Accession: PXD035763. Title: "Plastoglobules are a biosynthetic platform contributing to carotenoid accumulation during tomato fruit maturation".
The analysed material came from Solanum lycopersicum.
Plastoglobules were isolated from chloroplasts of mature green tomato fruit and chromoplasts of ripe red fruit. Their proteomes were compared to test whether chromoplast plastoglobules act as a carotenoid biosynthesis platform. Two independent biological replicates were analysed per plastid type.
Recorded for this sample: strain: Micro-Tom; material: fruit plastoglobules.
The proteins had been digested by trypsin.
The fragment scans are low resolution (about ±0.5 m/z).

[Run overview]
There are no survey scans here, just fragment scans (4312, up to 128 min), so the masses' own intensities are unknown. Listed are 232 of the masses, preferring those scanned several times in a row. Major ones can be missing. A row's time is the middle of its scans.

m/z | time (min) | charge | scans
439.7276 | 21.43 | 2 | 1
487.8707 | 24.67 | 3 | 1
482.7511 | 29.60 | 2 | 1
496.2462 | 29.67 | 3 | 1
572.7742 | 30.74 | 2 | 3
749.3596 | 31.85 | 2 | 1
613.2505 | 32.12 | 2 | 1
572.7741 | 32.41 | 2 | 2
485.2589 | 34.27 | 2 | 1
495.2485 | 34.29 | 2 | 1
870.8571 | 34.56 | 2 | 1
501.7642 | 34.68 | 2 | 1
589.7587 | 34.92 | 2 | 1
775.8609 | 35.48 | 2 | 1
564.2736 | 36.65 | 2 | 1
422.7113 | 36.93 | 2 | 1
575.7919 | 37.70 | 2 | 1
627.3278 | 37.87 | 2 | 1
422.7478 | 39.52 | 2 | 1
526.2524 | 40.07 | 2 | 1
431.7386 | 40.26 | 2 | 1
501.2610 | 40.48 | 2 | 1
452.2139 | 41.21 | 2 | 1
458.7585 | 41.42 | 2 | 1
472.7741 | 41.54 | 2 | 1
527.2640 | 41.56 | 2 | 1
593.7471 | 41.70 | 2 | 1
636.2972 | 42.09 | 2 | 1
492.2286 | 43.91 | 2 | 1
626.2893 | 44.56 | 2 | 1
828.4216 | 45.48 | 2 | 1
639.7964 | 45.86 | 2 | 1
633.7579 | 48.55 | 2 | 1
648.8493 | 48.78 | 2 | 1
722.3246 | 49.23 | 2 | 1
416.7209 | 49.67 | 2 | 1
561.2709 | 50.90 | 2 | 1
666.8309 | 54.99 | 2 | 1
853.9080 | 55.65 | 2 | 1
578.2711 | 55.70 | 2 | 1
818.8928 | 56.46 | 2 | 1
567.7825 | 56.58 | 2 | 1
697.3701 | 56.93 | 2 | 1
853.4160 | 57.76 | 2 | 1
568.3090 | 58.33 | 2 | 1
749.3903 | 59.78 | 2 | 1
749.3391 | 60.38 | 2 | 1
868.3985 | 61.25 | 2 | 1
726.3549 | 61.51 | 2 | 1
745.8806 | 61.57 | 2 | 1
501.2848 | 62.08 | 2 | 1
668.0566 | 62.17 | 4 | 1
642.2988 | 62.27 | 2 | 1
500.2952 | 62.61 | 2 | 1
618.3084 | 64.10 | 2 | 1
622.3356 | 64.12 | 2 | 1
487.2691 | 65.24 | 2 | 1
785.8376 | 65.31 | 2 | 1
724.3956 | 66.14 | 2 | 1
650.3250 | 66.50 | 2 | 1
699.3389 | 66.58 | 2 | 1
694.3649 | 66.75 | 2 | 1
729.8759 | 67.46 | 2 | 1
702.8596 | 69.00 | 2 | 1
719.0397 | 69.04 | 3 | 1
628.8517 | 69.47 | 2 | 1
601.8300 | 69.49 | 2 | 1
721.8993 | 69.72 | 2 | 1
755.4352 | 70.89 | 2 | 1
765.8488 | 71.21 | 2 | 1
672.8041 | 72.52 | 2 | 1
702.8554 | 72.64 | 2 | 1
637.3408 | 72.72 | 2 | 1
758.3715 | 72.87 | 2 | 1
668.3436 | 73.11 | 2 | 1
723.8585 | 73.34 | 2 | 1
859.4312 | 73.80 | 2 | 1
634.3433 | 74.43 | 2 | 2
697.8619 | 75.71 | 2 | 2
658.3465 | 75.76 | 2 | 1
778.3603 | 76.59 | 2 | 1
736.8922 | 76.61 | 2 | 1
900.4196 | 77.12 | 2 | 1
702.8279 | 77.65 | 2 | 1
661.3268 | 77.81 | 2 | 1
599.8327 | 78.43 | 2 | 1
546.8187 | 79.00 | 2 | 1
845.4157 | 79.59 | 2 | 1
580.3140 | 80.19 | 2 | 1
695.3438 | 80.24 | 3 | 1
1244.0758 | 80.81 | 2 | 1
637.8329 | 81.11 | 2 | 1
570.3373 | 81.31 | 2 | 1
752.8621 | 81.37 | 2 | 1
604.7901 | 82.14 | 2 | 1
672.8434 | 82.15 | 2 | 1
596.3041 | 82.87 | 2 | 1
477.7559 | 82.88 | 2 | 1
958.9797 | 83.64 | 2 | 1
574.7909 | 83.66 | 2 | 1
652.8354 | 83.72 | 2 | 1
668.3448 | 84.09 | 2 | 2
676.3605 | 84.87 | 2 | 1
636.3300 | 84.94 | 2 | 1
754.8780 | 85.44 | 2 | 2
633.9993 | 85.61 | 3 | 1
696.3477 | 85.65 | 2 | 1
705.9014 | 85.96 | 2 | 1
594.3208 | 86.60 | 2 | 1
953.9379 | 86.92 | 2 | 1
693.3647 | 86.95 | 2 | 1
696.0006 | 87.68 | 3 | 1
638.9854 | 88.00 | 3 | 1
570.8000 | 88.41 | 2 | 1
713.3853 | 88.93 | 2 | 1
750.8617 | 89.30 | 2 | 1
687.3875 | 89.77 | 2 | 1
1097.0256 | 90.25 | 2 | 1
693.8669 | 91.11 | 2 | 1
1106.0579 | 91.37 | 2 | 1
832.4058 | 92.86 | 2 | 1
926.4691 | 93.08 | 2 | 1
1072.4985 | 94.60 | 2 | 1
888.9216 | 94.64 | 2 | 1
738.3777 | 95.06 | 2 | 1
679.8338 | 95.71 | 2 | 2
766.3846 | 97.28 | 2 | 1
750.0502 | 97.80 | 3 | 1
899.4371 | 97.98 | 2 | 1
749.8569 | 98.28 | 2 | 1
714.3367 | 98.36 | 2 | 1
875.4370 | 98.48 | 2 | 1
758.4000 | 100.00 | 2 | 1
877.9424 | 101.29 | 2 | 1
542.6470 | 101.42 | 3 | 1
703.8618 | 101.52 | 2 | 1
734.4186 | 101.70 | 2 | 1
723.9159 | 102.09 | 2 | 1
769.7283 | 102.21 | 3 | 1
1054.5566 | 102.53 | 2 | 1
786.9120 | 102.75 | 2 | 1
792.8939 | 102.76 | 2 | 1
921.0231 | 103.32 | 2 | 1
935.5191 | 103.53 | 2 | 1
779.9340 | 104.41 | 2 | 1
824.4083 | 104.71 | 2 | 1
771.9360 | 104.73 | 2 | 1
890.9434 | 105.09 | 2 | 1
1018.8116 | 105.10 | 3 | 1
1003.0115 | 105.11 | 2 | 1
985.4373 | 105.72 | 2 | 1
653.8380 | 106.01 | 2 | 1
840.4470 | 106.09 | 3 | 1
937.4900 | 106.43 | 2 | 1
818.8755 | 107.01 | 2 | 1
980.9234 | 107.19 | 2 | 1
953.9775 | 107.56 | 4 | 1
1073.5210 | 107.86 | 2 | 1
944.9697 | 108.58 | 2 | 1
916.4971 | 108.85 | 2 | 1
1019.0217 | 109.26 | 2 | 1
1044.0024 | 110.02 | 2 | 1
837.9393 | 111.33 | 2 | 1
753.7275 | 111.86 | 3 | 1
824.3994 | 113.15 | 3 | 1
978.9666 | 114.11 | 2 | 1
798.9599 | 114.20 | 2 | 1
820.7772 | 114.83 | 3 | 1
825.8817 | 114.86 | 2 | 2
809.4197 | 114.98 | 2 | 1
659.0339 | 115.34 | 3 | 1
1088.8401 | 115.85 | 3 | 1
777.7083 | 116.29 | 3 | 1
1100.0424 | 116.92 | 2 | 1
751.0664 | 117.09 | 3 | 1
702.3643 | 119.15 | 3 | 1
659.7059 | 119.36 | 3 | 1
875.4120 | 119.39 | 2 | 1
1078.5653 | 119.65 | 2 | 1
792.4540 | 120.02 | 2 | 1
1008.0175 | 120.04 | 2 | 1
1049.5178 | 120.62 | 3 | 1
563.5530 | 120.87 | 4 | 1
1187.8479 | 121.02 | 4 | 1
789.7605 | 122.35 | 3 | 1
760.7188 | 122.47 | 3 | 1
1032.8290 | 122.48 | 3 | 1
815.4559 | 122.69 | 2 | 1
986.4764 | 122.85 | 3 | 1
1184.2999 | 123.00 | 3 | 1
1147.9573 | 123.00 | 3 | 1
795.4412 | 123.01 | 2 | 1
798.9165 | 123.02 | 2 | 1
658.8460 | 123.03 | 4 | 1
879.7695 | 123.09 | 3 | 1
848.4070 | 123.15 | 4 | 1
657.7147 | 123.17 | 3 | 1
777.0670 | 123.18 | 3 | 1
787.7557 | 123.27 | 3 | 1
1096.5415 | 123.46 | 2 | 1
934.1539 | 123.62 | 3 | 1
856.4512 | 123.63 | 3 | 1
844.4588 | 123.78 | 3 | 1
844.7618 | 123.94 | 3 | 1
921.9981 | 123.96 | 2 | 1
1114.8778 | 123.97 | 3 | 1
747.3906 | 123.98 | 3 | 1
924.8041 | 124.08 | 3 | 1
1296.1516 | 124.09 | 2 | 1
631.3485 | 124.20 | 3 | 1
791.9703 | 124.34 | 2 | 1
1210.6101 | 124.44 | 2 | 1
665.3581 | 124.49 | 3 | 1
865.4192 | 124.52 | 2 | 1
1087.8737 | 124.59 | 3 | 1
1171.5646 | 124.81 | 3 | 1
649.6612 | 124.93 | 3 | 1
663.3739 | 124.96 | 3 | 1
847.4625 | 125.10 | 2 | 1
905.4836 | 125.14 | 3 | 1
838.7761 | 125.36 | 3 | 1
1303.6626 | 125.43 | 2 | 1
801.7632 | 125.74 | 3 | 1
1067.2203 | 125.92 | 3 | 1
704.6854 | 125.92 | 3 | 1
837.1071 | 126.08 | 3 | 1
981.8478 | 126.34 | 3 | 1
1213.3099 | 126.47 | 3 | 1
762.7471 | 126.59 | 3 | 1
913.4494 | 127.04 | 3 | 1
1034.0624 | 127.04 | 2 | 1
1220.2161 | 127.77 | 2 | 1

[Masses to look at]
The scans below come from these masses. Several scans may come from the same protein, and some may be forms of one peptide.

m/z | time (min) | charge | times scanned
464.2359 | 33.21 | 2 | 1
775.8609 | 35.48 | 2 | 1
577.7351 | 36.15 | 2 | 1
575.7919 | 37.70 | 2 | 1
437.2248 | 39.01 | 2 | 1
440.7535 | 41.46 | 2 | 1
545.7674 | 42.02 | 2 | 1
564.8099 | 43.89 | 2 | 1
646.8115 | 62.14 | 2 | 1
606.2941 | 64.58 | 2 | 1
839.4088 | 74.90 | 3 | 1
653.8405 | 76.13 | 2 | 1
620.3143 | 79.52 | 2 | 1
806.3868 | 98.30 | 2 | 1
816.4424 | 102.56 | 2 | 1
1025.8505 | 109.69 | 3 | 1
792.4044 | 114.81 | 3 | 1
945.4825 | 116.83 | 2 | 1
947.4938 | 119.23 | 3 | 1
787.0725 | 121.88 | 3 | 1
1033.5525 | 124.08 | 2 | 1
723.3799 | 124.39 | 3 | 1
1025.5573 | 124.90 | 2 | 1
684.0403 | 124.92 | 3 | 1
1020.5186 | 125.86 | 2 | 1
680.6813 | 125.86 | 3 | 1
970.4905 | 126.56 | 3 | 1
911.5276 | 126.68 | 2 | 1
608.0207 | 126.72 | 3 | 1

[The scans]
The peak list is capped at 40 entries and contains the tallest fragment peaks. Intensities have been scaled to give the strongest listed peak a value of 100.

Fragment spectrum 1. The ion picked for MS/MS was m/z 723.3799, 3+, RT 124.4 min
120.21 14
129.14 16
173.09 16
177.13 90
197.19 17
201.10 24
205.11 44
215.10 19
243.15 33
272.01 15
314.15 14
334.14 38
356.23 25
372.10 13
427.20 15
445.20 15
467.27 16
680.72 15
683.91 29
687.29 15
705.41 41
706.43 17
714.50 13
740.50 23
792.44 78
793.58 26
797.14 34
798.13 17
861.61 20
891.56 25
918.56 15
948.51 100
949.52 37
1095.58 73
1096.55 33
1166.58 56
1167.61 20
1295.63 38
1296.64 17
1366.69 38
Peptide matches: {"GFELELLAEAFGVSTETARK": 0.99}
Source protein: Cupin type-1 domain-containing protein (LOC101258989, A0A3Q7IWI5)
Marked peaks: [(120.21, "imm(F)"), (129.14, "y1-H2O"), (177.13, "a2"), (205.11, "b2"), (334.14, "b3"), (356.23, "y3-H2O"), (683.91, "y13(2+)"), (687.29, "y6-H2O"), (705.41, "y6"), (706.43, "y6 13C"), (740.50, "y14(2+)"), (792.44, "y7"), (793.58, "y7 13C"), (797.14, "y15(2+)"), (861.61, "y16(2+)"), (891.56, "y8"), (948.51, "y9"), (949.52, "y9 13C"), (1095.58, "y10"), (1096.55, "y10 13C"), (1166.58, "y11"), (1167.61, "y11 13C"), (1295.63, "y12"), (1296.64, "y12 13C"), (1366.69, "y13")]

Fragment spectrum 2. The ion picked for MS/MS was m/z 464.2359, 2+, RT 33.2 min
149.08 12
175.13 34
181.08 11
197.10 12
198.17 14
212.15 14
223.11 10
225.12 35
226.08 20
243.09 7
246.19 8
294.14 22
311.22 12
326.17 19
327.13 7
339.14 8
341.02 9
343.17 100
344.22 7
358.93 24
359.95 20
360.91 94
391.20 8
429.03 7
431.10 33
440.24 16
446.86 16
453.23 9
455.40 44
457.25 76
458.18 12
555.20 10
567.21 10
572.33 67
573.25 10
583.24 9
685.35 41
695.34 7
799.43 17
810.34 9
Peptide matches: {"QNIDNPAR": 0.99}
Source protein: Cupin type-1 domain-containing protein (LOC101258989, A0A3Q7IWI5)
Marked peaks: [(175.13, "y1"), (225.12, "b2-H2O"), (243.09, "b2"), (246.19, "y2"), (326.17, "y3-NH3"), (339.14, "b3-NH3"), (343.17, "y3"), (440.24, "y4-NH3"), (453.23, "b4-H2O"), (455.40, "precursor-H2O(2+)"), (457.25, "y4"), (458.18, "y4 13C"), (567.21, "b5-H2O"), (572.33, "y5"), (573.25, "y5 13C"), (685.35, "y6"), (799.43, "y7")]

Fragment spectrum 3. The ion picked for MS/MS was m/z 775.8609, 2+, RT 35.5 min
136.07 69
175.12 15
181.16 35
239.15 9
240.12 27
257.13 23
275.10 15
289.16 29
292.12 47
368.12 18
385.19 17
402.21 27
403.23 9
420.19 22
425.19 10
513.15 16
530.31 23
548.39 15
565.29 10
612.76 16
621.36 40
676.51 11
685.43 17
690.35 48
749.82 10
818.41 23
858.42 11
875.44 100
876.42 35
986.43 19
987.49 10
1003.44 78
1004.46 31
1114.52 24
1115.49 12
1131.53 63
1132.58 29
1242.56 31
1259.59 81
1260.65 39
Peptide matches: {"YQQQQGQC[+57.0215]QLNR": 0.99}
Source protein: Cupin type-1 domain-containing protein (LOC101258989, A0A3Q7IWI5)
Marked peaks: [(175.12, "y1"), (275.10, "b2-NH3"), (289.16, "y2"), (292.12, "b2"), (385.19, "y3-NH3"), (402.21, "y3 or b3-H2O"), (420.19, "b3"), (530.31, "y4"), (548.39, "b4"), (690.35, "y5"), (818.41, "y6"), (858.42, "y7-NH3"), (875.44, "y7"), (876.42, "y7 13C"), (986.43, "y8-NH3"), (987.49, "y8-NH3 13C"), (1003.44, "y8"), (1004.46, "y8 13C"), (1114.52, "y9-NH3"), (1115.49, "y9-NH3 13C"), (1131.53, "y9"), (1132.58, "y9 13C"), (1242.56, "y10-NH3"), (1259.59, "y10"), (1260.65, "y10 13C")]

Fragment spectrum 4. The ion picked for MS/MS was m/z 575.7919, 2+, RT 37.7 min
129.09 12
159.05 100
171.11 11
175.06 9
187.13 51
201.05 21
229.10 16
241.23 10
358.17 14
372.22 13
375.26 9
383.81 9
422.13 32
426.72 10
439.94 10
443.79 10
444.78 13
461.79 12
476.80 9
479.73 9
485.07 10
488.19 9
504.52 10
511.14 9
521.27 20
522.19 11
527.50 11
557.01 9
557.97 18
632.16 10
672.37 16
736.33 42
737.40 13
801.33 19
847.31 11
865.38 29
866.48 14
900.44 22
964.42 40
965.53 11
Peptide matches: {"SVVESQVM[+15.9949]QK": 0.99}
Source protein: PX domain-containing protein (LOC101262726, A0A3Q7GRM8)
Marked peaks: [(129.09, "y1-H2O"), (159.05, "a2"), (187.13, "b2"), (422.13, "y3"), (521.27, "y4"), (736.33, "y6"), (737.40, "y6 13C"), (865.38, "y7"), (866.48, "y7 13C"), (964.42, "y8"), (965.53, "y8 13C")]

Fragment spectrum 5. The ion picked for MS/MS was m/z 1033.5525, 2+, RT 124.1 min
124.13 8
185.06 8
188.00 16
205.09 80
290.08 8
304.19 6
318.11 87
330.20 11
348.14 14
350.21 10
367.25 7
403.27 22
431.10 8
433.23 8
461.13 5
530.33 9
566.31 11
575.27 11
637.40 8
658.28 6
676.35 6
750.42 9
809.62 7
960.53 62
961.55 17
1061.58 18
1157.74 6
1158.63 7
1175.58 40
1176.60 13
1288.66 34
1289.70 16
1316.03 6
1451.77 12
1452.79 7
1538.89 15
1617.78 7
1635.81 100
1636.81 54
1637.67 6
Peptide matches: {"GM[+15.9949]LLPSYLNTPLLAYVER": 0.99}
Source protein: Cupin type-1 domain-containing protein (LOC101258989, A0A3Q7IWI5)
Marked peaks: [(188.00, "b2-NH3"), (205.09, "b2"), (290.08, "a3"), (304.19, "y2"), (318.11, "b3"), (403.27, "y3"), (431.10, "b4"), (566.31, "y4"), (637.40, "y5"), (750.42, "y6"), (809.62, "y14-H2O(2+)"), (960.53, "y8"), (961.55, "y8 13C"), (1061.58, "y9"), (1157.74, "y10-H2O"), (1158.63, "y10-NH3"), (1175.58, "y10"), (1176.60, "y10 13C"), (1288.66, "y11"), (1289.70, "y11 13C"), (1451.77, "y12"), (1452.79, "y12 13C"), (1538.89, "y13"), (1617.78, "y14-H2O"), (1635.81, "y14"), (1636.81, "y14 13C")]

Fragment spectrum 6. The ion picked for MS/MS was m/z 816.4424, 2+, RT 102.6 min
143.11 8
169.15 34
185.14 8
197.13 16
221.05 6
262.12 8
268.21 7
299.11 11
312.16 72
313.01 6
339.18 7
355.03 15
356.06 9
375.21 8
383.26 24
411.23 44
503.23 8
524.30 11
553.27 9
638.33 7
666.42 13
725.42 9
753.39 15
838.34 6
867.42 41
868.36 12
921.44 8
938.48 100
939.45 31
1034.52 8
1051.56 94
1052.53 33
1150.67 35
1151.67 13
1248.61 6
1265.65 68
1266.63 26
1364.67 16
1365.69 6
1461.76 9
Peptide matches: {"GLPVDVIANSYQISR": 0.99}
Source protein: Cupin type-1 domain-containing protein (LOC101258989, A0A3Q7IWI5)
Marked peaks: [(143.11, "a2"), (262.12, "y2"), (268.21, "b3"), (339.18, "a4"), (375.21, "y3"), (503.23, "y4"), (553.27, "a6"), (666.42, "y5"), (753.39, "y6"), (867.42, "y7"), (868.36, "y7 13C"), (921.44, "y8-NH3"), (938.48, "y8"), (939.45, "y8 13C"), (1034.52, "y9-NH3"), (1051.56, "y9"), (1052.53, "y9 13C"), (1150.67, "y10"), (1151.67, "y10 13C"), (1248.61, "y11-NH3"), (1265.65, "y11"), (1266.63, "y11 13C"), (1364.67, "y12"), (1365.69, "y12 13C"), (1461.76, "y13")]

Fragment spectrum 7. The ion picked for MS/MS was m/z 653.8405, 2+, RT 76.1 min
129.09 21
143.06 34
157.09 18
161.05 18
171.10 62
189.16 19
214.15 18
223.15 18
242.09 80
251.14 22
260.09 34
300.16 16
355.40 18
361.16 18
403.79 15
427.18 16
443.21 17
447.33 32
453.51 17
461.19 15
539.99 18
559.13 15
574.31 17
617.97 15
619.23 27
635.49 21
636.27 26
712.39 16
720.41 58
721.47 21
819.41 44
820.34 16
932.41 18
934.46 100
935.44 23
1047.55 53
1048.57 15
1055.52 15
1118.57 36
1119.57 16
Peptide matches: {"STALDVTEETLK": 0.99}
Source protein: Dehydrogenase/reductase SDR family member 7 (LOC101253077, A0A3Q7G1P9)
Marked peaks: [(129.09, "y1-H2O"), (161.05, "a2"), (171.10, "b2-H2O"), (189.16, "b2"), (242.09, "b3-H2O or y2-H2O"), (260.09, "y2 or b3"), (361.16, "y3"), (619.23, "y5"), (720.41, "y6"), (721.47, "y6 13C"), (819.41, "y7"), (820.34, "y7 13C"), (934.46, "y8"), (935.44, "y8 13C"), (1047.55, "y9"), (1048.57, "y9 13C"), (1118.57, "y10"), (1119.57, "y10 13C")]

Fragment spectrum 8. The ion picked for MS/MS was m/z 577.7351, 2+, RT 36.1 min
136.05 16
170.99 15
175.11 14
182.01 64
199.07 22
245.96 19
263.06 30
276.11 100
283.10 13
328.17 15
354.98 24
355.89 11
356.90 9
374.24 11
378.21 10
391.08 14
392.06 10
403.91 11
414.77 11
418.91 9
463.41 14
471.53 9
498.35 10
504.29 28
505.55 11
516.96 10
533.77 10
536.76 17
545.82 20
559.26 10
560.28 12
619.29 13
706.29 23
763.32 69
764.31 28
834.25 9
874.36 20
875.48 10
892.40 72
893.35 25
Peptide matches: {"DM[+15.9949]EGSDLDTR": 0.99}
Source protein: Importin N-terminal domain-containing protein (A0A3Q7ELJ8)
Marked peaks: [(175.11, "y1"), (263.06, "b2"), (276.11, "y2"), (391.08, "y3"), (392.06, "b3"), (504.29, "y4"), (619.29, "y5"), (706.29, "y6"), (763.32, "y7"), (874.36, "y8-H2O"), (875.48, "y8-H2O 13C"), (892.40, "y8"), (893.35, "y8 13C")]

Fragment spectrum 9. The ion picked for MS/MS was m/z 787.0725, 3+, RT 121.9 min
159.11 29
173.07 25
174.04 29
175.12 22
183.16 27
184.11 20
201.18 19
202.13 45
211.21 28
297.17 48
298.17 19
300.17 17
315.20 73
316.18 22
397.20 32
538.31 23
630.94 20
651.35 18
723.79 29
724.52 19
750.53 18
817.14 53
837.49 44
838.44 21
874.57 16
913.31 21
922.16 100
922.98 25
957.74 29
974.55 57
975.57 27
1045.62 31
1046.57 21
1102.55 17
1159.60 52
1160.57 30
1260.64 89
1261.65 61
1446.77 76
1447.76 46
Peptide matches: {"NSIMAPLWWTNAHSVIYVTR": 0.99}
Source protein: Cupin type-1 domain-containing protein (LOC101258989, A0A3Q7IWI5)
Marked peaks: [(159.11, "imm(W)"), (174.04, "a2"), (175.12, "y1"), (202.13, "b2"), (297.17, "b3-H2O"), (315.20, "b3"), (538.31, "y4"), (630.94, "y11(2+)"), (651.35, "y5"), (723.79, "y12(2+)"), (750.53, "y6"), (817.14, "y13(2+)"), (837.49, "y7"), (838.44, "y7 13C"), (922.16, "y15(2+)"), (957.74, "y16(2+)"), (974.55, "y8"), (975.57, "y8 13C"), (1045.62, "y9"), (1046.57, "y9 13C"), (1159.60, "y10"), (1160.57, "y10 13C"), (1260.64, "y11"), (1261.65, "y11 13C"), (1446.77, "y12"), (1447.76, "y12 13C")]

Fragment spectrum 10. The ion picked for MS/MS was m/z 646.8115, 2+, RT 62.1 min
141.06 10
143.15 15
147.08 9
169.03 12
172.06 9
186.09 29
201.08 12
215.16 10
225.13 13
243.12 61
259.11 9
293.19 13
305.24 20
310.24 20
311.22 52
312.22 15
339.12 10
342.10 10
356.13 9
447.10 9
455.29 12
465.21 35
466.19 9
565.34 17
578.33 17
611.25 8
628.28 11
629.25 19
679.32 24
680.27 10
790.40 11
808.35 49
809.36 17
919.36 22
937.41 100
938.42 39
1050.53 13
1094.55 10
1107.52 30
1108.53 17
Peptide matches: {"ANGIEETIC[+57.0215]SAK": 0.99}
Source protein: Cupin type-1 domain-containing protein (LOC101258989, A0A3Q7IWI5)
Marked peaks: [(147.08, "y1"), (169.03, "b2-NH3"), (186.09, "b2"), (201.08, "y2-NH3"), (215.16, "a3"), (225.13, "b3-H2O"), (243.12, "b3"), (305.24, "y3"), (339.12, "b4-NH3"), (356.13, "b4"), (465.21, "y4"), (466.19, "y4 13C"), (578.33, "y5"), (611.25, "y11(2+)"), (679.32, "y6"), (680.27, "y6 13C"), (790.40, "y7-H2O"), (808.35, "y7"), (809.36, "y7 13C"), (937.41, "y8"), (938.42, "y8 13C"), (1050.53, "y9"), (1107.52, "y10"), (1108.53, "y10 13C")]

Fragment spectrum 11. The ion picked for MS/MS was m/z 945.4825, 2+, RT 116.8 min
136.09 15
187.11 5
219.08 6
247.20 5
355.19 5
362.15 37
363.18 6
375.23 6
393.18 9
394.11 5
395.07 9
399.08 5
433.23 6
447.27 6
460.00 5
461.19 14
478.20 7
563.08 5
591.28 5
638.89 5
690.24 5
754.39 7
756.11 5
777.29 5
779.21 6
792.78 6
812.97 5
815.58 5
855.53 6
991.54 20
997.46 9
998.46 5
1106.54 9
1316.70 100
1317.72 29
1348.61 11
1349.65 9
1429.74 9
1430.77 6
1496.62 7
Peptide matches: {"DVM[+15.9949]VLPLDLTSGEESLR": 0.99}
Source protein: Dehydrogenase/reductase SDR family member 7 (LOC101253077, A0A3Q7G1P9)
Marked peaks: [(187.11, "a2"), (362.15, "b3"), (363.18, "b3 13C"), (375.23, "y3"), (433.23, "a4"), (461.19, "b4"), (690.24, "y6"), (756.11, "y14-H2O(2+)"), (777.29, "y7"), (991.54, "y9"), (1106.54, "y10"), (1316.70, "y12"), (1317.72, "y12 13C"), (1429.74, "y13"), (1430.77, "y13 13C")]

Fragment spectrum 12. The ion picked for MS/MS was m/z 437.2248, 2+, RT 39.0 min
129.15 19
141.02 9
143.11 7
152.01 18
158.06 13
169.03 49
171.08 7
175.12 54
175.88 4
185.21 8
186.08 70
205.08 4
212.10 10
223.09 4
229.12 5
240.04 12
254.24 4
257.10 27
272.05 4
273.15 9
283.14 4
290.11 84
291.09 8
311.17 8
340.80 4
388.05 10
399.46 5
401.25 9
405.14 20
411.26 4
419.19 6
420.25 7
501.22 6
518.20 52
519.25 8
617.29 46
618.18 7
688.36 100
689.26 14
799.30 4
Peptide matches: {"GQAVLDDR": 0.99}
Source protein: Cupin type-1 domain-containing protein (LOC101258989, A0A3Q7IWI5)
Marked peaks: [(158.06, "a2 or y1-NH3"), (169.03, "b2-NH3"), (175.12, "y1"), (186.08, "b2"), (229.12, "a3"), (240.04, "b3-NH3"), (257.10, "b3"), (272.05, "y2-H2O"), (273.15, "y2-NH3"), (290.11, "y2"), (388.05, "y3-NH3"), (405.14, "y3"), (501.22, "y4-NH3"), (518.20, "y4"), (519.25, "y4 13C"), (617.29, "y5"), (618.18, "y5 13C"), (688.36, "y6"), (689.26, "y6 13C"), (799.30, "y7-NH3")]

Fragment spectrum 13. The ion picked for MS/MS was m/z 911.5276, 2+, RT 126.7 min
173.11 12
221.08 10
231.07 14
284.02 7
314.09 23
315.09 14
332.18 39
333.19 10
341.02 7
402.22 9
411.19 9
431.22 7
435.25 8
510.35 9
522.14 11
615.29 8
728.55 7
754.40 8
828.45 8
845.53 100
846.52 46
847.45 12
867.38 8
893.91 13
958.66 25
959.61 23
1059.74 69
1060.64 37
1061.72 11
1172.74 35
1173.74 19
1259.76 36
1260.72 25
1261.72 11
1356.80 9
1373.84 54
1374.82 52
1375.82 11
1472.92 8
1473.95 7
Peptide matches: {"FTTVNSLTLPILSFLR": 0.99}
Source protein: Cupin type-1 domain-containing protein (LOC101258989, A0A3Q7IWI5)
Marked peaks: [(221.08, "a2"), (231.07, "b2-H2O"), (332.18, "b3-H2O"), (431.22, "b4-H2O"), (435.25, "y3"), (828.45, "y7-NH3"), (845.53, "y7"), (846.52, "y7 13C"), (958.66, "y8"), (1059.74, "y9"), (1060.64, "y9 13C"), (1172.74, "y10"), (1173.74, "y10 13C"), (1259.76, "y11"), (1260.72, "y11 13C"), (1356.80, "y12-NH3"), (1373.84, "y12"), (1374.82, "y12 13C"), (1472.92, "y13"), (1473.95, "y13 13C")]

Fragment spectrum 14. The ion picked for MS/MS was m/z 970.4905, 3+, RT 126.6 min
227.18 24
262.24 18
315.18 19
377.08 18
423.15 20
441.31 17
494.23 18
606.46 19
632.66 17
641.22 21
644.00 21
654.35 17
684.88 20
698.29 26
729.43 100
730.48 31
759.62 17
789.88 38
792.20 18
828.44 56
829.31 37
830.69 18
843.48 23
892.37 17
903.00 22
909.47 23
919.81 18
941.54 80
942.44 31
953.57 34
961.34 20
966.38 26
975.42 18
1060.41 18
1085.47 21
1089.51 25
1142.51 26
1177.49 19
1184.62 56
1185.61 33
Peptide matches: {"AGGSSVSTDLVDVENFFGSVIVPELQSR": 0.90}
Source protein: Importin N-terminal domain-containing protein (A0A3Q7ELJ8)
Marked peaks: [(262.24, "y2"), (729.43, "y6"), (730.48, "y6 13C"), (789.88, "b16(2+)"), (828.44, "y7"), (829.31, "y7 13C"), (892.37, "b18(2+)"), (941.54, "y8"), (942.44, "y8 13C"), (1089.51, "b12"), (1184.62, "y11"), (1185.61, "y11 13C")]

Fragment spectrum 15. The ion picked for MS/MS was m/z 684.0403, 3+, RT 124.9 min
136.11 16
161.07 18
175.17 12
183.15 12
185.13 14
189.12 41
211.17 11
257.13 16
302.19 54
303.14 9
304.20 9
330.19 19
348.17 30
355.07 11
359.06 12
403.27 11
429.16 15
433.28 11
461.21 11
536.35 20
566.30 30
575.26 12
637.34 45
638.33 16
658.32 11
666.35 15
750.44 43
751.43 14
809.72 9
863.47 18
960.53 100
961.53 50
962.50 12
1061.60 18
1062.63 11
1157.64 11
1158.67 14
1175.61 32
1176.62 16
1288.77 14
Against scan 5, this peptide measures about 15.99 Da lighter. Shared peaks include that scan's y3, y4, y5, y6, y8, y9, y10 and y11. Moved by the same mass: scan 5's b2 to 189.12, b3 to 302.19.
Peptide matches: {"GMLLPSYLNTPLLAYVER": 0.99}
Source protein: Cupin type-1 domain-containing protein (LOC101258989, A0A3Q7IWI5)
Marked peaks: [(136.11, "imm(Y)"), (161.07, "a2"), (175.17, "y1"), (189.12, "b2"), (302.19, "b3"), (304.20, "y2"), (403.27, "y3"), (566.30, "y4"), (637.34, "y5"), (638.33, "y5 13C"), (750.44, "y6"), (751.43, "y6 13C"), (863.47, "y7"), (960.53, "y8"), (961.53, "y8 13C"), (1061.60, "y9"), (1062.63, "y9 13C"), (1157.64, "y10-H2O"), (1158.67, "y10-NH3"), (1175.61, "y10"), (1176.62, "y10 13C"), (1288.77, "y11")]

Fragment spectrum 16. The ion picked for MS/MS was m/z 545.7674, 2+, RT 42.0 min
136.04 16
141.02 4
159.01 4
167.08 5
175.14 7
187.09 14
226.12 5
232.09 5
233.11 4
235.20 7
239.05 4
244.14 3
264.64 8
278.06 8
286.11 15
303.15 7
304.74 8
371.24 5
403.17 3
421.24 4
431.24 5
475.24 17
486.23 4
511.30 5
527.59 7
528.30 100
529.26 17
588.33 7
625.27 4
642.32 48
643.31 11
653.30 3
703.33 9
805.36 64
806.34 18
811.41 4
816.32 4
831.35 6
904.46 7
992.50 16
Peptide matches: {"ADVYNPQAGR": 0.99}
Source protein: Cupin type-1 domain-containing protein (LOC101258989, A0A3Q7IWI5)
Marked peaks: [(136.04, "imm(Y)"), (159.01, "a2"), (175.14, "y1"), (187.09, "b2"), (232.09, "y2"), (264.64, "y5(2+)"), (286.11, "b3"), (303.15, "y3"), (403.17, "y7(2+)"), (421.24, "a4"), (511.30, "y5-NH3"), (528.30, "y5"), (529.26, "y5 13C"), (625.27, "y6-NH3"), (642.32, "y6"), (805.36, "y7"), (806.34, "y7 13C"), (831.35, "a8"), (904.46, "y8")]

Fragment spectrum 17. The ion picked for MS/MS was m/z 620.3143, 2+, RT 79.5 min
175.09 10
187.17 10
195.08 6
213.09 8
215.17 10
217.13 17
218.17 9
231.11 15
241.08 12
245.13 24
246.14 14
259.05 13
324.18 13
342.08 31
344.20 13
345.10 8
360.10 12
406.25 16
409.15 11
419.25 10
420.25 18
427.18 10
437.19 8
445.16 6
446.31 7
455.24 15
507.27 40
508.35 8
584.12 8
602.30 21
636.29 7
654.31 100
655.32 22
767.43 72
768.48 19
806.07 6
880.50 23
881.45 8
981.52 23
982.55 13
Peptide matches: {"EETLLFTSSGR": 0.99}
Source protein: Cupin type-1 domain-containing protein (LOC101258989, A0A3Q7IWI5)
Marked peaks: [(175.09, "y1"), (215.17, "y2-NH3"), (231.11, "a2"), (241.08, "b2-H2O"), (245.13, "y5-H2O(2+)"), (259.05, "b2"), (342.08, "b3-H2O"), (360.10, "b3"), (406.25, "y4"), (445.16, "a4"), (455.24, "b4-H2O"), (507.27, "y5"), (508.35, "y5 13C"), (636.29, "y6-H2O"), (654.31, "y6"), (655.32, "y6 13C"), (767.43, "y7"), (768.48, "y7 13C"), (880.50, "y8"), (881.45, "y8 13C"), (981.52, "y9"), (982.55, "y9 13C")]

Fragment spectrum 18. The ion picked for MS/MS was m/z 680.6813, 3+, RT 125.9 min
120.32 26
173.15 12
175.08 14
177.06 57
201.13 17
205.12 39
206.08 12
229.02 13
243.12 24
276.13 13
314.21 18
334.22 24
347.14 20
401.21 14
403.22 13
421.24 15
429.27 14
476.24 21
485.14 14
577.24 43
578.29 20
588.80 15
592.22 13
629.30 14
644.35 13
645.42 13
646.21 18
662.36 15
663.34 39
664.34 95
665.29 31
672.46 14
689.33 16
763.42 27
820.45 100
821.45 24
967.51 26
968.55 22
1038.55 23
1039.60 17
Against scan 1, the neutral mass is about 128.10 Da lighter. Recurring here: scan 1's b2 and b3. Shifted by that mass: scan 1's y6 to 577.24 (y5 here), y7 to 664.34 (y6 here), y8 to 763.42 (y7 here), y9 to 820.45 (y8 here), y10 to 967.51 (y9 here).
Peptide matches: {"GFELELLAEAFGVSTETAR": 0.99}
Source protein: Cupin type-1 domain-containing protein (LOC101258989, A0A3Q7IWI5)
Marked peaks: [(175.08, "y1"), (177.06, "a2"), (205.12, "b2"), (334.22, "b3"), (347.14, "y3"), (429.27, "b4-H2O"), (476.24, "y4"), (577.24, "y5"), (578.29, "y5 13C"), (664.34, "y6"), (665.29, "y6 13C"), (689.33, "b6"), (763.42, "y7"), (820.45, "y8"), (821.45, "y8 13C"), (967.51, "y9"), (1038.55, "y10"), (1039.60, "y10 13C")]

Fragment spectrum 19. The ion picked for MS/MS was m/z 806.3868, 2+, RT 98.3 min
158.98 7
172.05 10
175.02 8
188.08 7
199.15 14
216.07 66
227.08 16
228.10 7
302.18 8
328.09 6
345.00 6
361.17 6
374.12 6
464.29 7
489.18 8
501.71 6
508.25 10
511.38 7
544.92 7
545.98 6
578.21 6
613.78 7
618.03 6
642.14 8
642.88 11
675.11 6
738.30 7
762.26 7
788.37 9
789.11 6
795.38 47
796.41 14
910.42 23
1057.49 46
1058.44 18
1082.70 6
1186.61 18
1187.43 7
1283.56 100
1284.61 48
Peptide matches: {"TNLPEFDGTEFSVR": 0.99}
Source protein: PX domain-containing protein (LOC101262726, A0A3Q7GRM8)
Marked peaks: [(175.02, "y1"), (188.08, "a2"), (199.15, "b2-NH3"), (216.07, "b2"), (361.17, "y3"), (508.25, "y4"), (642.14, "y11(2+)"), (738.30, "y6"), (795.38, "y7"), (796.41, "y7 13C"), (910.42, "y8"), (1057.49, "y9"), (1058.44, "y9 13C"), (1186.61, "y10"), (1187.43, "y10 13C"), (1283.56, "y11"), (1284.61, "y11 13C")]

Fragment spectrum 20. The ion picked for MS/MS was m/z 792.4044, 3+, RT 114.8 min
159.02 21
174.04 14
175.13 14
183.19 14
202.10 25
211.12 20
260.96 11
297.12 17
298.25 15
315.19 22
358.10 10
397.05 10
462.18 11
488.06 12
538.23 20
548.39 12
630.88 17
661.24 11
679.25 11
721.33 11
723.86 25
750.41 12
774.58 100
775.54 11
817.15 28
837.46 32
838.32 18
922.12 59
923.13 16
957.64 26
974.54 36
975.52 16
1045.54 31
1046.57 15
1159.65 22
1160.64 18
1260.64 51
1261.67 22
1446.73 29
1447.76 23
Relative to scan 9, the neutral mass is about 16.00 Da heavier. The peaks in common include scan 9's y10, y11, y11(2+), y12, y12(2+), y13(2+), y15(2+) and y16(2+).
Peptide matches: {"NSIM[+15.9949]APLWWTNAHSVIYVTR": 0.99}
Source protein: Cupin type-1 domain-containing protein (LOC101258989, A0A3Q7IWI5)
Marked peaks: [(159.02, "imm(W)"), (174.04, "a2"), (175.13, "y1"), (202.10, "b2"), (297.12, "b3-H2O"), (315.19, "b3"), (358.10, "y3-NH3"), (462.18, "b4"), (538.23, "y4"), (630.88, "y11(2+)"), (723.86, "y12(2+)"), (750.41, "y6"), (817.15, "y13(2+)"), (837.46, "y7"), (838.32, "y7 13C"), (922.12, "y15(2+)"), (957.64, "y16(2+)"), (974.54, "y8"), (975.52, "y8 13C"), (1045.54, "y9"), (1046.57, "y9 13C"), (1159.65, "y10"), (1160.64, "y10 13C"), (1260.64, "y11"), (1261.67, "y11 13C"), (1446.73, "y12"), (1447.76, "y12 13C")]

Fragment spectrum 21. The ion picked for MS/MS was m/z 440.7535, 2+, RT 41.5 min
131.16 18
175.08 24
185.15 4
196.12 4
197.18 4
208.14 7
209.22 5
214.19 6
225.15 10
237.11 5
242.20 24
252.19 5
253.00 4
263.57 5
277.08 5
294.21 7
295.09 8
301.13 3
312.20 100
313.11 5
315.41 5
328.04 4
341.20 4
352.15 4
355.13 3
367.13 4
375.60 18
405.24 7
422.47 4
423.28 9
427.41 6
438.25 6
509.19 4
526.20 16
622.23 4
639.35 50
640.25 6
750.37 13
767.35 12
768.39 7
Peptide matches: {"IQIVDHR": 0.99}
Source protein: Cupin type-1 domain-containing protein (LOC101258989, A0A3Q7IWI5)
Marked peaks: [(175.08, "y1"), (214.19, "a2"), (225.15, "b2-NH3"), (242.20, "b2"), (294.21, "y2-H2O"), (295.09, "y2-NH3"), (312.20, "y2"), (355.13, "b3"), (509.19, "y4-NH3"), (526.20, "y4"), (622.23, "y5-NH3"), (639.35, "y5"), (640.25, "y5 13C"), (750.37, "y6-NH3"), (767.35, "y6"), (768.39, "y6 13C")]

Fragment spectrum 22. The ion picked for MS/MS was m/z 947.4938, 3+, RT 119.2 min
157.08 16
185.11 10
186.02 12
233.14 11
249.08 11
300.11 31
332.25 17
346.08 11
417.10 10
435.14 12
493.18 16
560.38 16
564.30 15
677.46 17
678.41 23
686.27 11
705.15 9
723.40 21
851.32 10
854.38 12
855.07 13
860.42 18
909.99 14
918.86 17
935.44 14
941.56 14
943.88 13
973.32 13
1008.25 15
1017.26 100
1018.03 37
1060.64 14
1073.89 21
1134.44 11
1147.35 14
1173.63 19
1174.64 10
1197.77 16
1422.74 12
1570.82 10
Peptide matches: {"IADFTFIPVEHGEGLQILHYEVGQK": 0.99}
Source protein: procollagen-proline 4-dioxygenase (LOC101267095, A0A3Q7FFM4)
Marked peaks: [(157.08, "a2"), (185.11, "b2"), (300.11, "b3"), (332.25, "y3"), (560.38, "y5"), (723.40, "y6"), (854.38, "y15(2+)"), (860.42, "y7"), (909.99, "y16-H2O(2+) or y24(3+)"), (918.86, "y16(2+)"), (941.56, "precursor-H2O(3+)"), (1008.25, "y18-H2O(2+)"), (1017.26, "y18(2+)"), (1073.89, "y19(2+)"), (1147.35, "y20(2+)"), (1197.77, "y21(2+)"), (1570.82, "y14")]

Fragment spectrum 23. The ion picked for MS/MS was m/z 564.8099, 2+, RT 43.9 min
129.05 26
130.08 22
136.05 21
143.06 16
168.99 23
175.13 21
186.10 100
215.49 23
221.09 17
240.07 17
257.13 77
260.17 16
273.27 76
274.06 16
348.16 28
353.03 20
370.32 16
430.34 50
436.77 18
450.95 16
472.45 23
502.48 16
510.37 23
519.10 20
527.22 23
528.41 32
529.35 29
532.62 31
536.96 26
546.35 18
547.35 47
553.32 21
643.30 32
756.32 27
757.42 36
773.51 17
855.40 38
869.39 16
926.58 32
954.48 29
Against scan 12, the neutral mass is about 255.17 Da heavier. Recurring here: that scan's b2, b3 and y1. Shifted by that mass: that scan's y4 to 773.51 (y6 here).
Peptide matches: {"GQAVLDDRVR": 0.99}
Source protein: Cupin type-1 domain-containing protein (LOC101258989, A0A3Q7IWI5)
Marked peaks: [(168.99, "b2-NH3"), (175.13, "y1"), (186.10, "b2"), (240.07, "b3-NH3"), (257.13, "b3"), (430.34, "y3"), (436.77, "y7(2+)"), (472.45, "y8(2+)"), (527.22, "y4-H2O or y9-H2O(2+)"), (643.30, "y5-NH3"), (773.51, "y6"), (855.40, "b8"), (954.48, "b9")]

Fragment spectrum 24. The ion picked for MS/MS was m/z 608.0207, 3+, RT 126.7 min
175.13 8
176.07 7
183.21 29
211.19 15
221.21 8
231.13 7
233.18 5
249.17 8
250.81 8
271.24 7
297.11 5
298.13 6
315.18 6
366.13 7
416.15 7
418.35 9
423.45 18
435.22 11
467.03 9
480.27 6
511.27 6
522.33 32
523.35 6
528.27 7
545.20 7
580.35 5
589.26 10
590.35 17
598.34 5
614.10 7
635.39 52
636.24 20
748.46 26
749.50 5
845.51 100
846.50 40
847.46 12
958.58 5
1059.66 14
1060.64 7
The same neutral mass as scan 13, in a different charge state and at about the same time. Recurring here: that scan's y3, y7, y8 and y9.
Peptide matches: {"FTTVNSLTLPILSFLR": 0.99}
Source protein: Cupin type-1 domain-containing protein (LOC101258989, A0A3Q7IWI5)
Marked peaks: [(175.13, "y1"), (221.21, "a2"), (231.13, "b2-H2O"), (249.17, "b2"), (271.24, "y2-NH3"), (423.45, "y7(2+)"), (435.22, "y3"), (522.33, "y4"), (523.35, "y4 13C"), (545.20, "b5-H2O"), (635.39, "y5"), (636.24, "y5 13C"), (748.46, "y6"), (749.50, "y6 13C"), (845.51, "y7"), (846.50, "y7 13C"), (958.58, "y8"), (1059.66, "y9"), (1060.64, "y9 13C")]

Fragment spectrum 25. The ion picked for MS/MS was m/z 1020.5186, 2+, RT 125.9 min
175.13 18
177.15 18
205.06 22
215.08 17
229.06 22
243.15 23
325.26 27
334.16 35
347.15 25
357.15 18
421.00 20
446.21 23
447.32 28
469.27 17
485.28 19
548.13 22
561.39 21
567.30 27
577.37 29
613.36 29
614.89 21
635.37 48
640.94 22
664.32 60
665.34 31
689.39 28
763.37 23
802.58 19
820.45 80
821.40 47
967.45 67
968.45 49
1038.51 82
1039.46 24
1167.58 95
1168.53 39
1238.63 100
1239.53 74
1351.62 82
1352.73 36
The same neutral mass as scan 18, at another charge and at about the same time. Shared peaks include scan 18's y1, y3, y5, y6, y7, y8, y9 and y10.
Peptide matches: {"GFELELLAEAFGVSTETAR": 0.99}
Source protein: Cupin type-1 domain-containing protein (LOC101258989, A0A3Q7IWI5)
Marked peaks: [(175.13, "y1"), (177.15, "a2"), (205.06, "b2"), (229.06, "y2-NH3"), (334.16, "b3"), (347.15, "y3"), (447.32, "b4"), (577.37, "y5"), (664.32, "y6"), (665.34, "y6 13C"), (689.39, "b6"), (763.37, "y7"), (802.58, "b7"), (820.45, "y8"), (821.40, "y8 13C"), (967.45, "y9"), (968.45, "y9 13C"), (1038.51, "y10"), (1039.46, "y10 13C"), (1167.58, "y11"), (1168.53, "y11 13C"), (1238.63, "y12"), (1239.53, "y12 13C"), (1351.62, "y13"), (1352.73, "y13 13C")]

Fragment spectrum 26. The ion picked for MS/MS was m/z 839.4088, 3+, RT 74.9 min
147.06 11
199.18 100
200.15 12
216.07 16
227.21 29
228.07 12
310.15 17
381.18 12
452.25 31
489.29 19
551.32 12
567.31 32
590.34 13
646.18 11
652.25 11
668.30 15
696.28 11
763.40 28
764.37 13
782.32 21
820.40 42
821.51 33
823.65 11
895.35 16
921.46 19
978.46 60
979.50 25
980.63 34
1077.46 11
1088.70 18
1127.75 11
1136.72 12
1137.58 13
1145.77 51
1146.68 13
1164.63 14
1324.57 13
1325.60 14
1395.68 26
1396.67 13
Peptide matches: {"LINTDGQEHIAC[+57.0215]SVGTGPVDAAYK": 0.99}
Source protein: 2-isopropylmalate synthase (IPMS2, A0A3Q7HIX0)
Marked peaks: [(147.06, "y1"), (199.18, "a2"), (227.21, "b2"), (310.15, "y2"), (381.18, "y3"), (452.25, "y4"), (567.31, "y5"), (668.30, "b12-NH3(2+) or b12-H2O(2+)"), (763.40, "y7"), (764.37, "y7 13C"), (820.40, "y8"), (823.65, "y16(2+)"), (921.46, "y9"), (978.46, "y10"), (979.50, "y10 13C"), (980.63, "y19(2+)"), (1077.46, "y11"), (1088.70, "y21(2+)"), (1136.72, "y22-H2O(2+)"), (1145.77, "y22(2+)"), (1164.63, "y12"), (1324.57, "y13"), (1395.68, "y14"), (1396.67, "y14 13C")]

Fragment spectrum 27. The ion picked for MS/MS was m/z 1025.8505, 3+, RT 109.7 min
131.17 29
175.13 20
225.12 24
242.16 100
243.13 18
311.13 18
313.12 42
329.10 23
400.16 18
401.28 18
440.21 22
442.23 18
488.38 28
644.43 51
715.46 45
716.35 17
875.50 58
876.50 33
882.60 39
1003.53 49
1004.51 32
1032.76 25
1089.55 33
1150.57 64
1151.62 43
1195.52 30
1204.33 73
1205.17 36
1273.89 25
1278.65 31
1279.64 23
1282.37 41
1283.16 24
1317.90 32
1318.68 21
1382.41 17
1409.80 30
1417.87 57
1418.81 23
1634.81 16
Peptide matches: {"IQAEAGVTELWDKNNQQFQC[+57.0215]AGVSLIR": 0.99}
Source protein: Cupin type-1 domain-containing protein (LOC101258989, A0A3Q7IWI5)
Marked peaks: [(175.13, "y1"), (225.12, "b2-NH3"), (242.16, "b2"), (313.12, "b3"), (401.28, "y3"), (442.23, "b4"), (488.38, "y4"), (644.43, "y6"), (715.46, "y7"), (716.35, "y7 13C"), (875.50, "y8"), (876.50, "y8 13C"), (1003.53, "y9"), (1004.51, "y9 13C"), (1032.76, "y17(2+)"), (1089.55, "y18(2+)"), (1150.57, "y10"), (1151.62, "y10 13C"), (1204.33, "y20(2+)"), (1278.65, "y11"), (1279.64, "y11 13C"), (1282.37, "y22(2+)"), (1317.90, "y23(2+)"), (1382.41, "y24(2+)"), (1417.87, "y25(2+)"), (1634.81, "y14")]

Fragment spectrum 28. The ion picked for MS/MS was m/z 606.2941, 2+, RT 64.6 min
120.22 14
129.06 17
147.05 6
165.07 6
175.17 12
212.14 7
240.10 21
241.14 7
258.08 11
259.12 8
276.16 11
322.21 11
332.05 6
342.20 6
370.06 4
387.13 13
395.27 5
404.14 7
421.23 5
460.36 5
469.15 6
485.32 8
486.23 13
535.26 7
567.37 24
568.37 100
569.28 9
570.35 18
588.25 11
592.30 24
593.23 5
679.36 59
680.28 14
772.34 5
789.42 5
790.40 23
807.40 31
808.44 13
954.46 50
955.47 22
Peptide matches: {"EQFQSGNVFR": 0.99}
Source protein: Cupin type-1 domain-containing protein (LOC101258989, A0A3Q7IWI5)
Marked peaks: [(120.22, "imm(F)"), (175.17, "y1"), (240.10, "b2-H2O"), (258.08, "b2"), (322.21, "y2"), (387.13, "b3-H2O"), (395.27, "y7-H2O(2+)"), (421.23, "y3"), (535.26, "y4"), (592.30, "y5"), (593.23, "y5 13C"), (679.36, "y6"), (680.28, "y6 13C"), (789.42, "y7-H2O"), (790.40, "y7-NH3"), (807.40, "y7"), (808.44, "y7 13C"), (954.46, "y8"), (955.47, "y8 13C")]

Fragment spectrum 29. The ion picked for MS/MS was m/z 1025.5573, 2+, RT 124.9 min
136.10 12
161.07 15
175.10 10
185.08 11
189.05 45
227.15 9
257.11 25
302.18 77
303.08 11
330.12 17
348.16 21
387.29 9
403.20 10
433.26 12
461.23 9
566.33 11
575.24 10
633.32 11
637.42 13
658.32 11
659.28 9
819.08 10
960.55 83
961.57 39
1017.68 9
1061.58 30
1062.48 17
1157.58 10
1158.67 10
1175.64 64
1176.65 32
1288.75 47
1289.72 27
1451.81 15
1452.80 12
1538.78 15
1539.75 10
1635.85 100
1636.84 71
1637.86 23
Same neutral mass as scan 15, at another charge and at about the same time. Shared peaks include that scan's y1, y3, y4, y5, y8, y9, y10 and y11.
Peptide matches: {"GMLLPSYLNTPLLAYVER": 0.99}
Source protein: Cupin type-1 domain-containing protein (LOC101258989, A0A3Q7IWI5)
Marked peaks: [(136.10, "imm(Y)"), (161.07, "a2"), (175.10, "y1"), (189.05, "b2"), (302.18, "b3"), (387.29, "a4"), (403.20, "y3"), (566.33, "y4"), (637.42, "y5"), (960.55, "y8"), (961.57, "y8 13C"), (1061.58, "y9"), (1062.48, "y9 13C"), (1157.58, "y10-H2O"), (1175.64, "y10"), (1176.65, "y10 13C"), (1288.75, "y11"), (1289.72, "y11 13C"), (1451.81, "y12"), (1452.80, "y12 13C"), (1538.78, "y13"), (1539.75, "y13 13C"), (1635.85, "y14"), (1636.84, "y14 13C")]

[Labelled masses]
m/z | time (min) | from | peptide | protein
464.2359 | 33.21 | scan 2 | QNIDNPAR | Cupin type-1 domain-containing protein (A0A3Q7IWI5)
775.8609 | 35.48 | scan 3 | YQQQQGQC[+57.0215]QLNR | Cupin type-1 domain-containing protein (A0A3Q7IWI5)
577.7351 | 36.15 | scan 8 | DM[+15.9949]EGSDLDTR | Importin N-terminal domain-containing protein (A0A3Q7ELJ8)
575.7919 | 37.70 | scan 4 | SVVESQVM[+15.9949]QK | PX domain-containing protein (A0A3Q7GRM8)
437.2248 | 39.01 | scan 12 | GQAVLDDR | Cupin type-1 domain-containing protein (A0A3Q7IWI5)
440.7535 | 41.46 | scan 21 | IQIVDHR | Cupin type-1 domain-containing protein (A0A3Q7IWI5)
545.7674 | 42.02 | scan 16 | ADVYNPQAGR | Cupin type-1 domain-containing protein (A0A3Q7IWI5)
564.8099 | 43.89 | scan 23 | GQAVLDDRVR | Cupin type-1 domain-containing protein (A0A3Q7IWI5)
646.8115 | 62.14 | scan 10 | ANGIEETIC[+57.0215]SAK | Cupin type-1 domain-containing protein (A0A3Q7IWI5)
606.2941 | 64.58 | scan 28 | EQFQSGNVFR | Cupin type-1 domain-containing protein (A0A3Q7IWI5)
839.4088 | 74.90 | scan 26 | LINTDGQEHIAC[+57.0215]SVGTGPVDAAYK | IPMS2
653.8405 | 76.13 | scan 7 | STALDVTEETLK | Dehydrogenase/reductase SDR family member 7 (A0A3Q7G1P9)
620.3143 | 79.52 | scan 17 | EETLLFTSSGR | Cupin type-1 domain-containing protein (A0A3Q7IWI5)
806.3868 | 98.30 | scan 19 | TNLPEFDGTEFSVR | PX domain-containing protein (A0A3Q7GRM8)
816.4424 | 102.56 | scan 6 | GLPVDVIANSYQISR | Cupin type-1 domain-containing protein (A0A3Q7IWI5)
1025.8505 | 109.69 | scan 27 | IQAEAGVTELWDKNNQQFQC[+57.0215]AGVSLIR | Cupin type-1 domain-containing protein (A0A3Q7IWI5)
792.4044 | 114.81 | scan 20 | NSIM[+15.9949]APLWWTNAHSVIYVTR | Cupin type-1 domain-containing protein (A0A3Q7IWI5)
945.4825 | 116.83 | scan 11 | DVM[+15.9949]VLPLDLTSGEESLR | Dehydrogenase/reductase SDR family member 7 (A0A3Q7G1P9)
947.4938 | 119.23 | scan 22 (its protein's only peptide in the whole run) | IADFTFIPVEHGEGLQILHYEVGQK | procollagen-proline 4-dioxygenase (A0A3Q7FFM4) (rests on one peptide)
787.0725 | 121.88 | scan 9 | NSIMAPLWWTNAHSVIYVTR | Cupin type-1 domain-containing protein (A0A3Q7IWI5)
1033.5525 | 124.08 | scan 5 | GM[+15.9949]LLPSYLNTPLLAYVER | Cupin type-1 domain-containing protein (A0A3Q7IWI5)
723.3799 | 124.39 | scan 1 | GFELELLAEAFGVSTETARK | Cupin type-1 domain-containing protein (A0A3Q7IWI5)
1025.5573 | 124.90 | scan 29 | GMLLPSYLNTPLLAYVER | Cupin type-1 domain-containing protein (A0A3Q7IWI5)
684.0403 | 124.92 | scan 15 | GMLLPSYLNTPLLAYVER | Cupin type-1 domain-containing protein (A0A3Q7IWI5)
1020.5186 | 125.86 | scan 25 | GFELELLAEAFGVSTETAR | Cupin type-1 domain-containing protein (A0A3Q7IWI5)
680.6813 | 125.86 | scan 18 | GFELELLAEAFGVSTETAR | Cupin type-1 domain-containing protein (A0A3Q7IWI5)
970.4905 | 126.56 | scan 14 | AGGSSVSTDLVDVENFFGSVIVPELQSR | Importin N-terminal domain-containing protein (A0A3Q7ELJ8)
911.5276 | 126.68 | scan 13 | FTTVNSLTLPILSFLR | Cupin type-1 domain-containing protein (A0A3Q7IWI5)
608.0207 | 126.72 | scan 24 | FTTVNSLTLPILSFLR | Cupin type-1 domain-containing protein (A0A3Q7IWI5)

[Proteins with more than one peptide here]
- Scans 1, 2, 3, 5, 6, 9, 10, 12, 13, 15, 16, 17, 18, 20, 21, 23, 24, 25, 27, 28 and 29: 16 peptides of Cupin type-1 domain-containing protein (LOC101258989, A0A3Q7IWI5). These scans cover residues 25-36, 46-72, 79-96, 210-239, 284-295, 298-331, 342-361, 366-382, 429-443 and 454-464 of its 474 residues.
- Scans 4 and 19: 2 peptides of PX domain-containing protein (LOC101262726, A0A3Q7GRM8). These scans cover residues 142-155 and 184-193 of its 541 residues.
- Scans 7 and 11: 2 peptides of Dehydrogenase/reductase SDR family member 7 (LOC101253077, A0A3Q7G1P9). These scans cover residues 104-120 and 149-160 of its 329 residues.
- Scans 8 and 14: 2 peptides of Importin N-terminal domain-containing protein (A0A3Q7ELJ8). These scans cover residues 467-476 and 536-563 of its 1135 residues.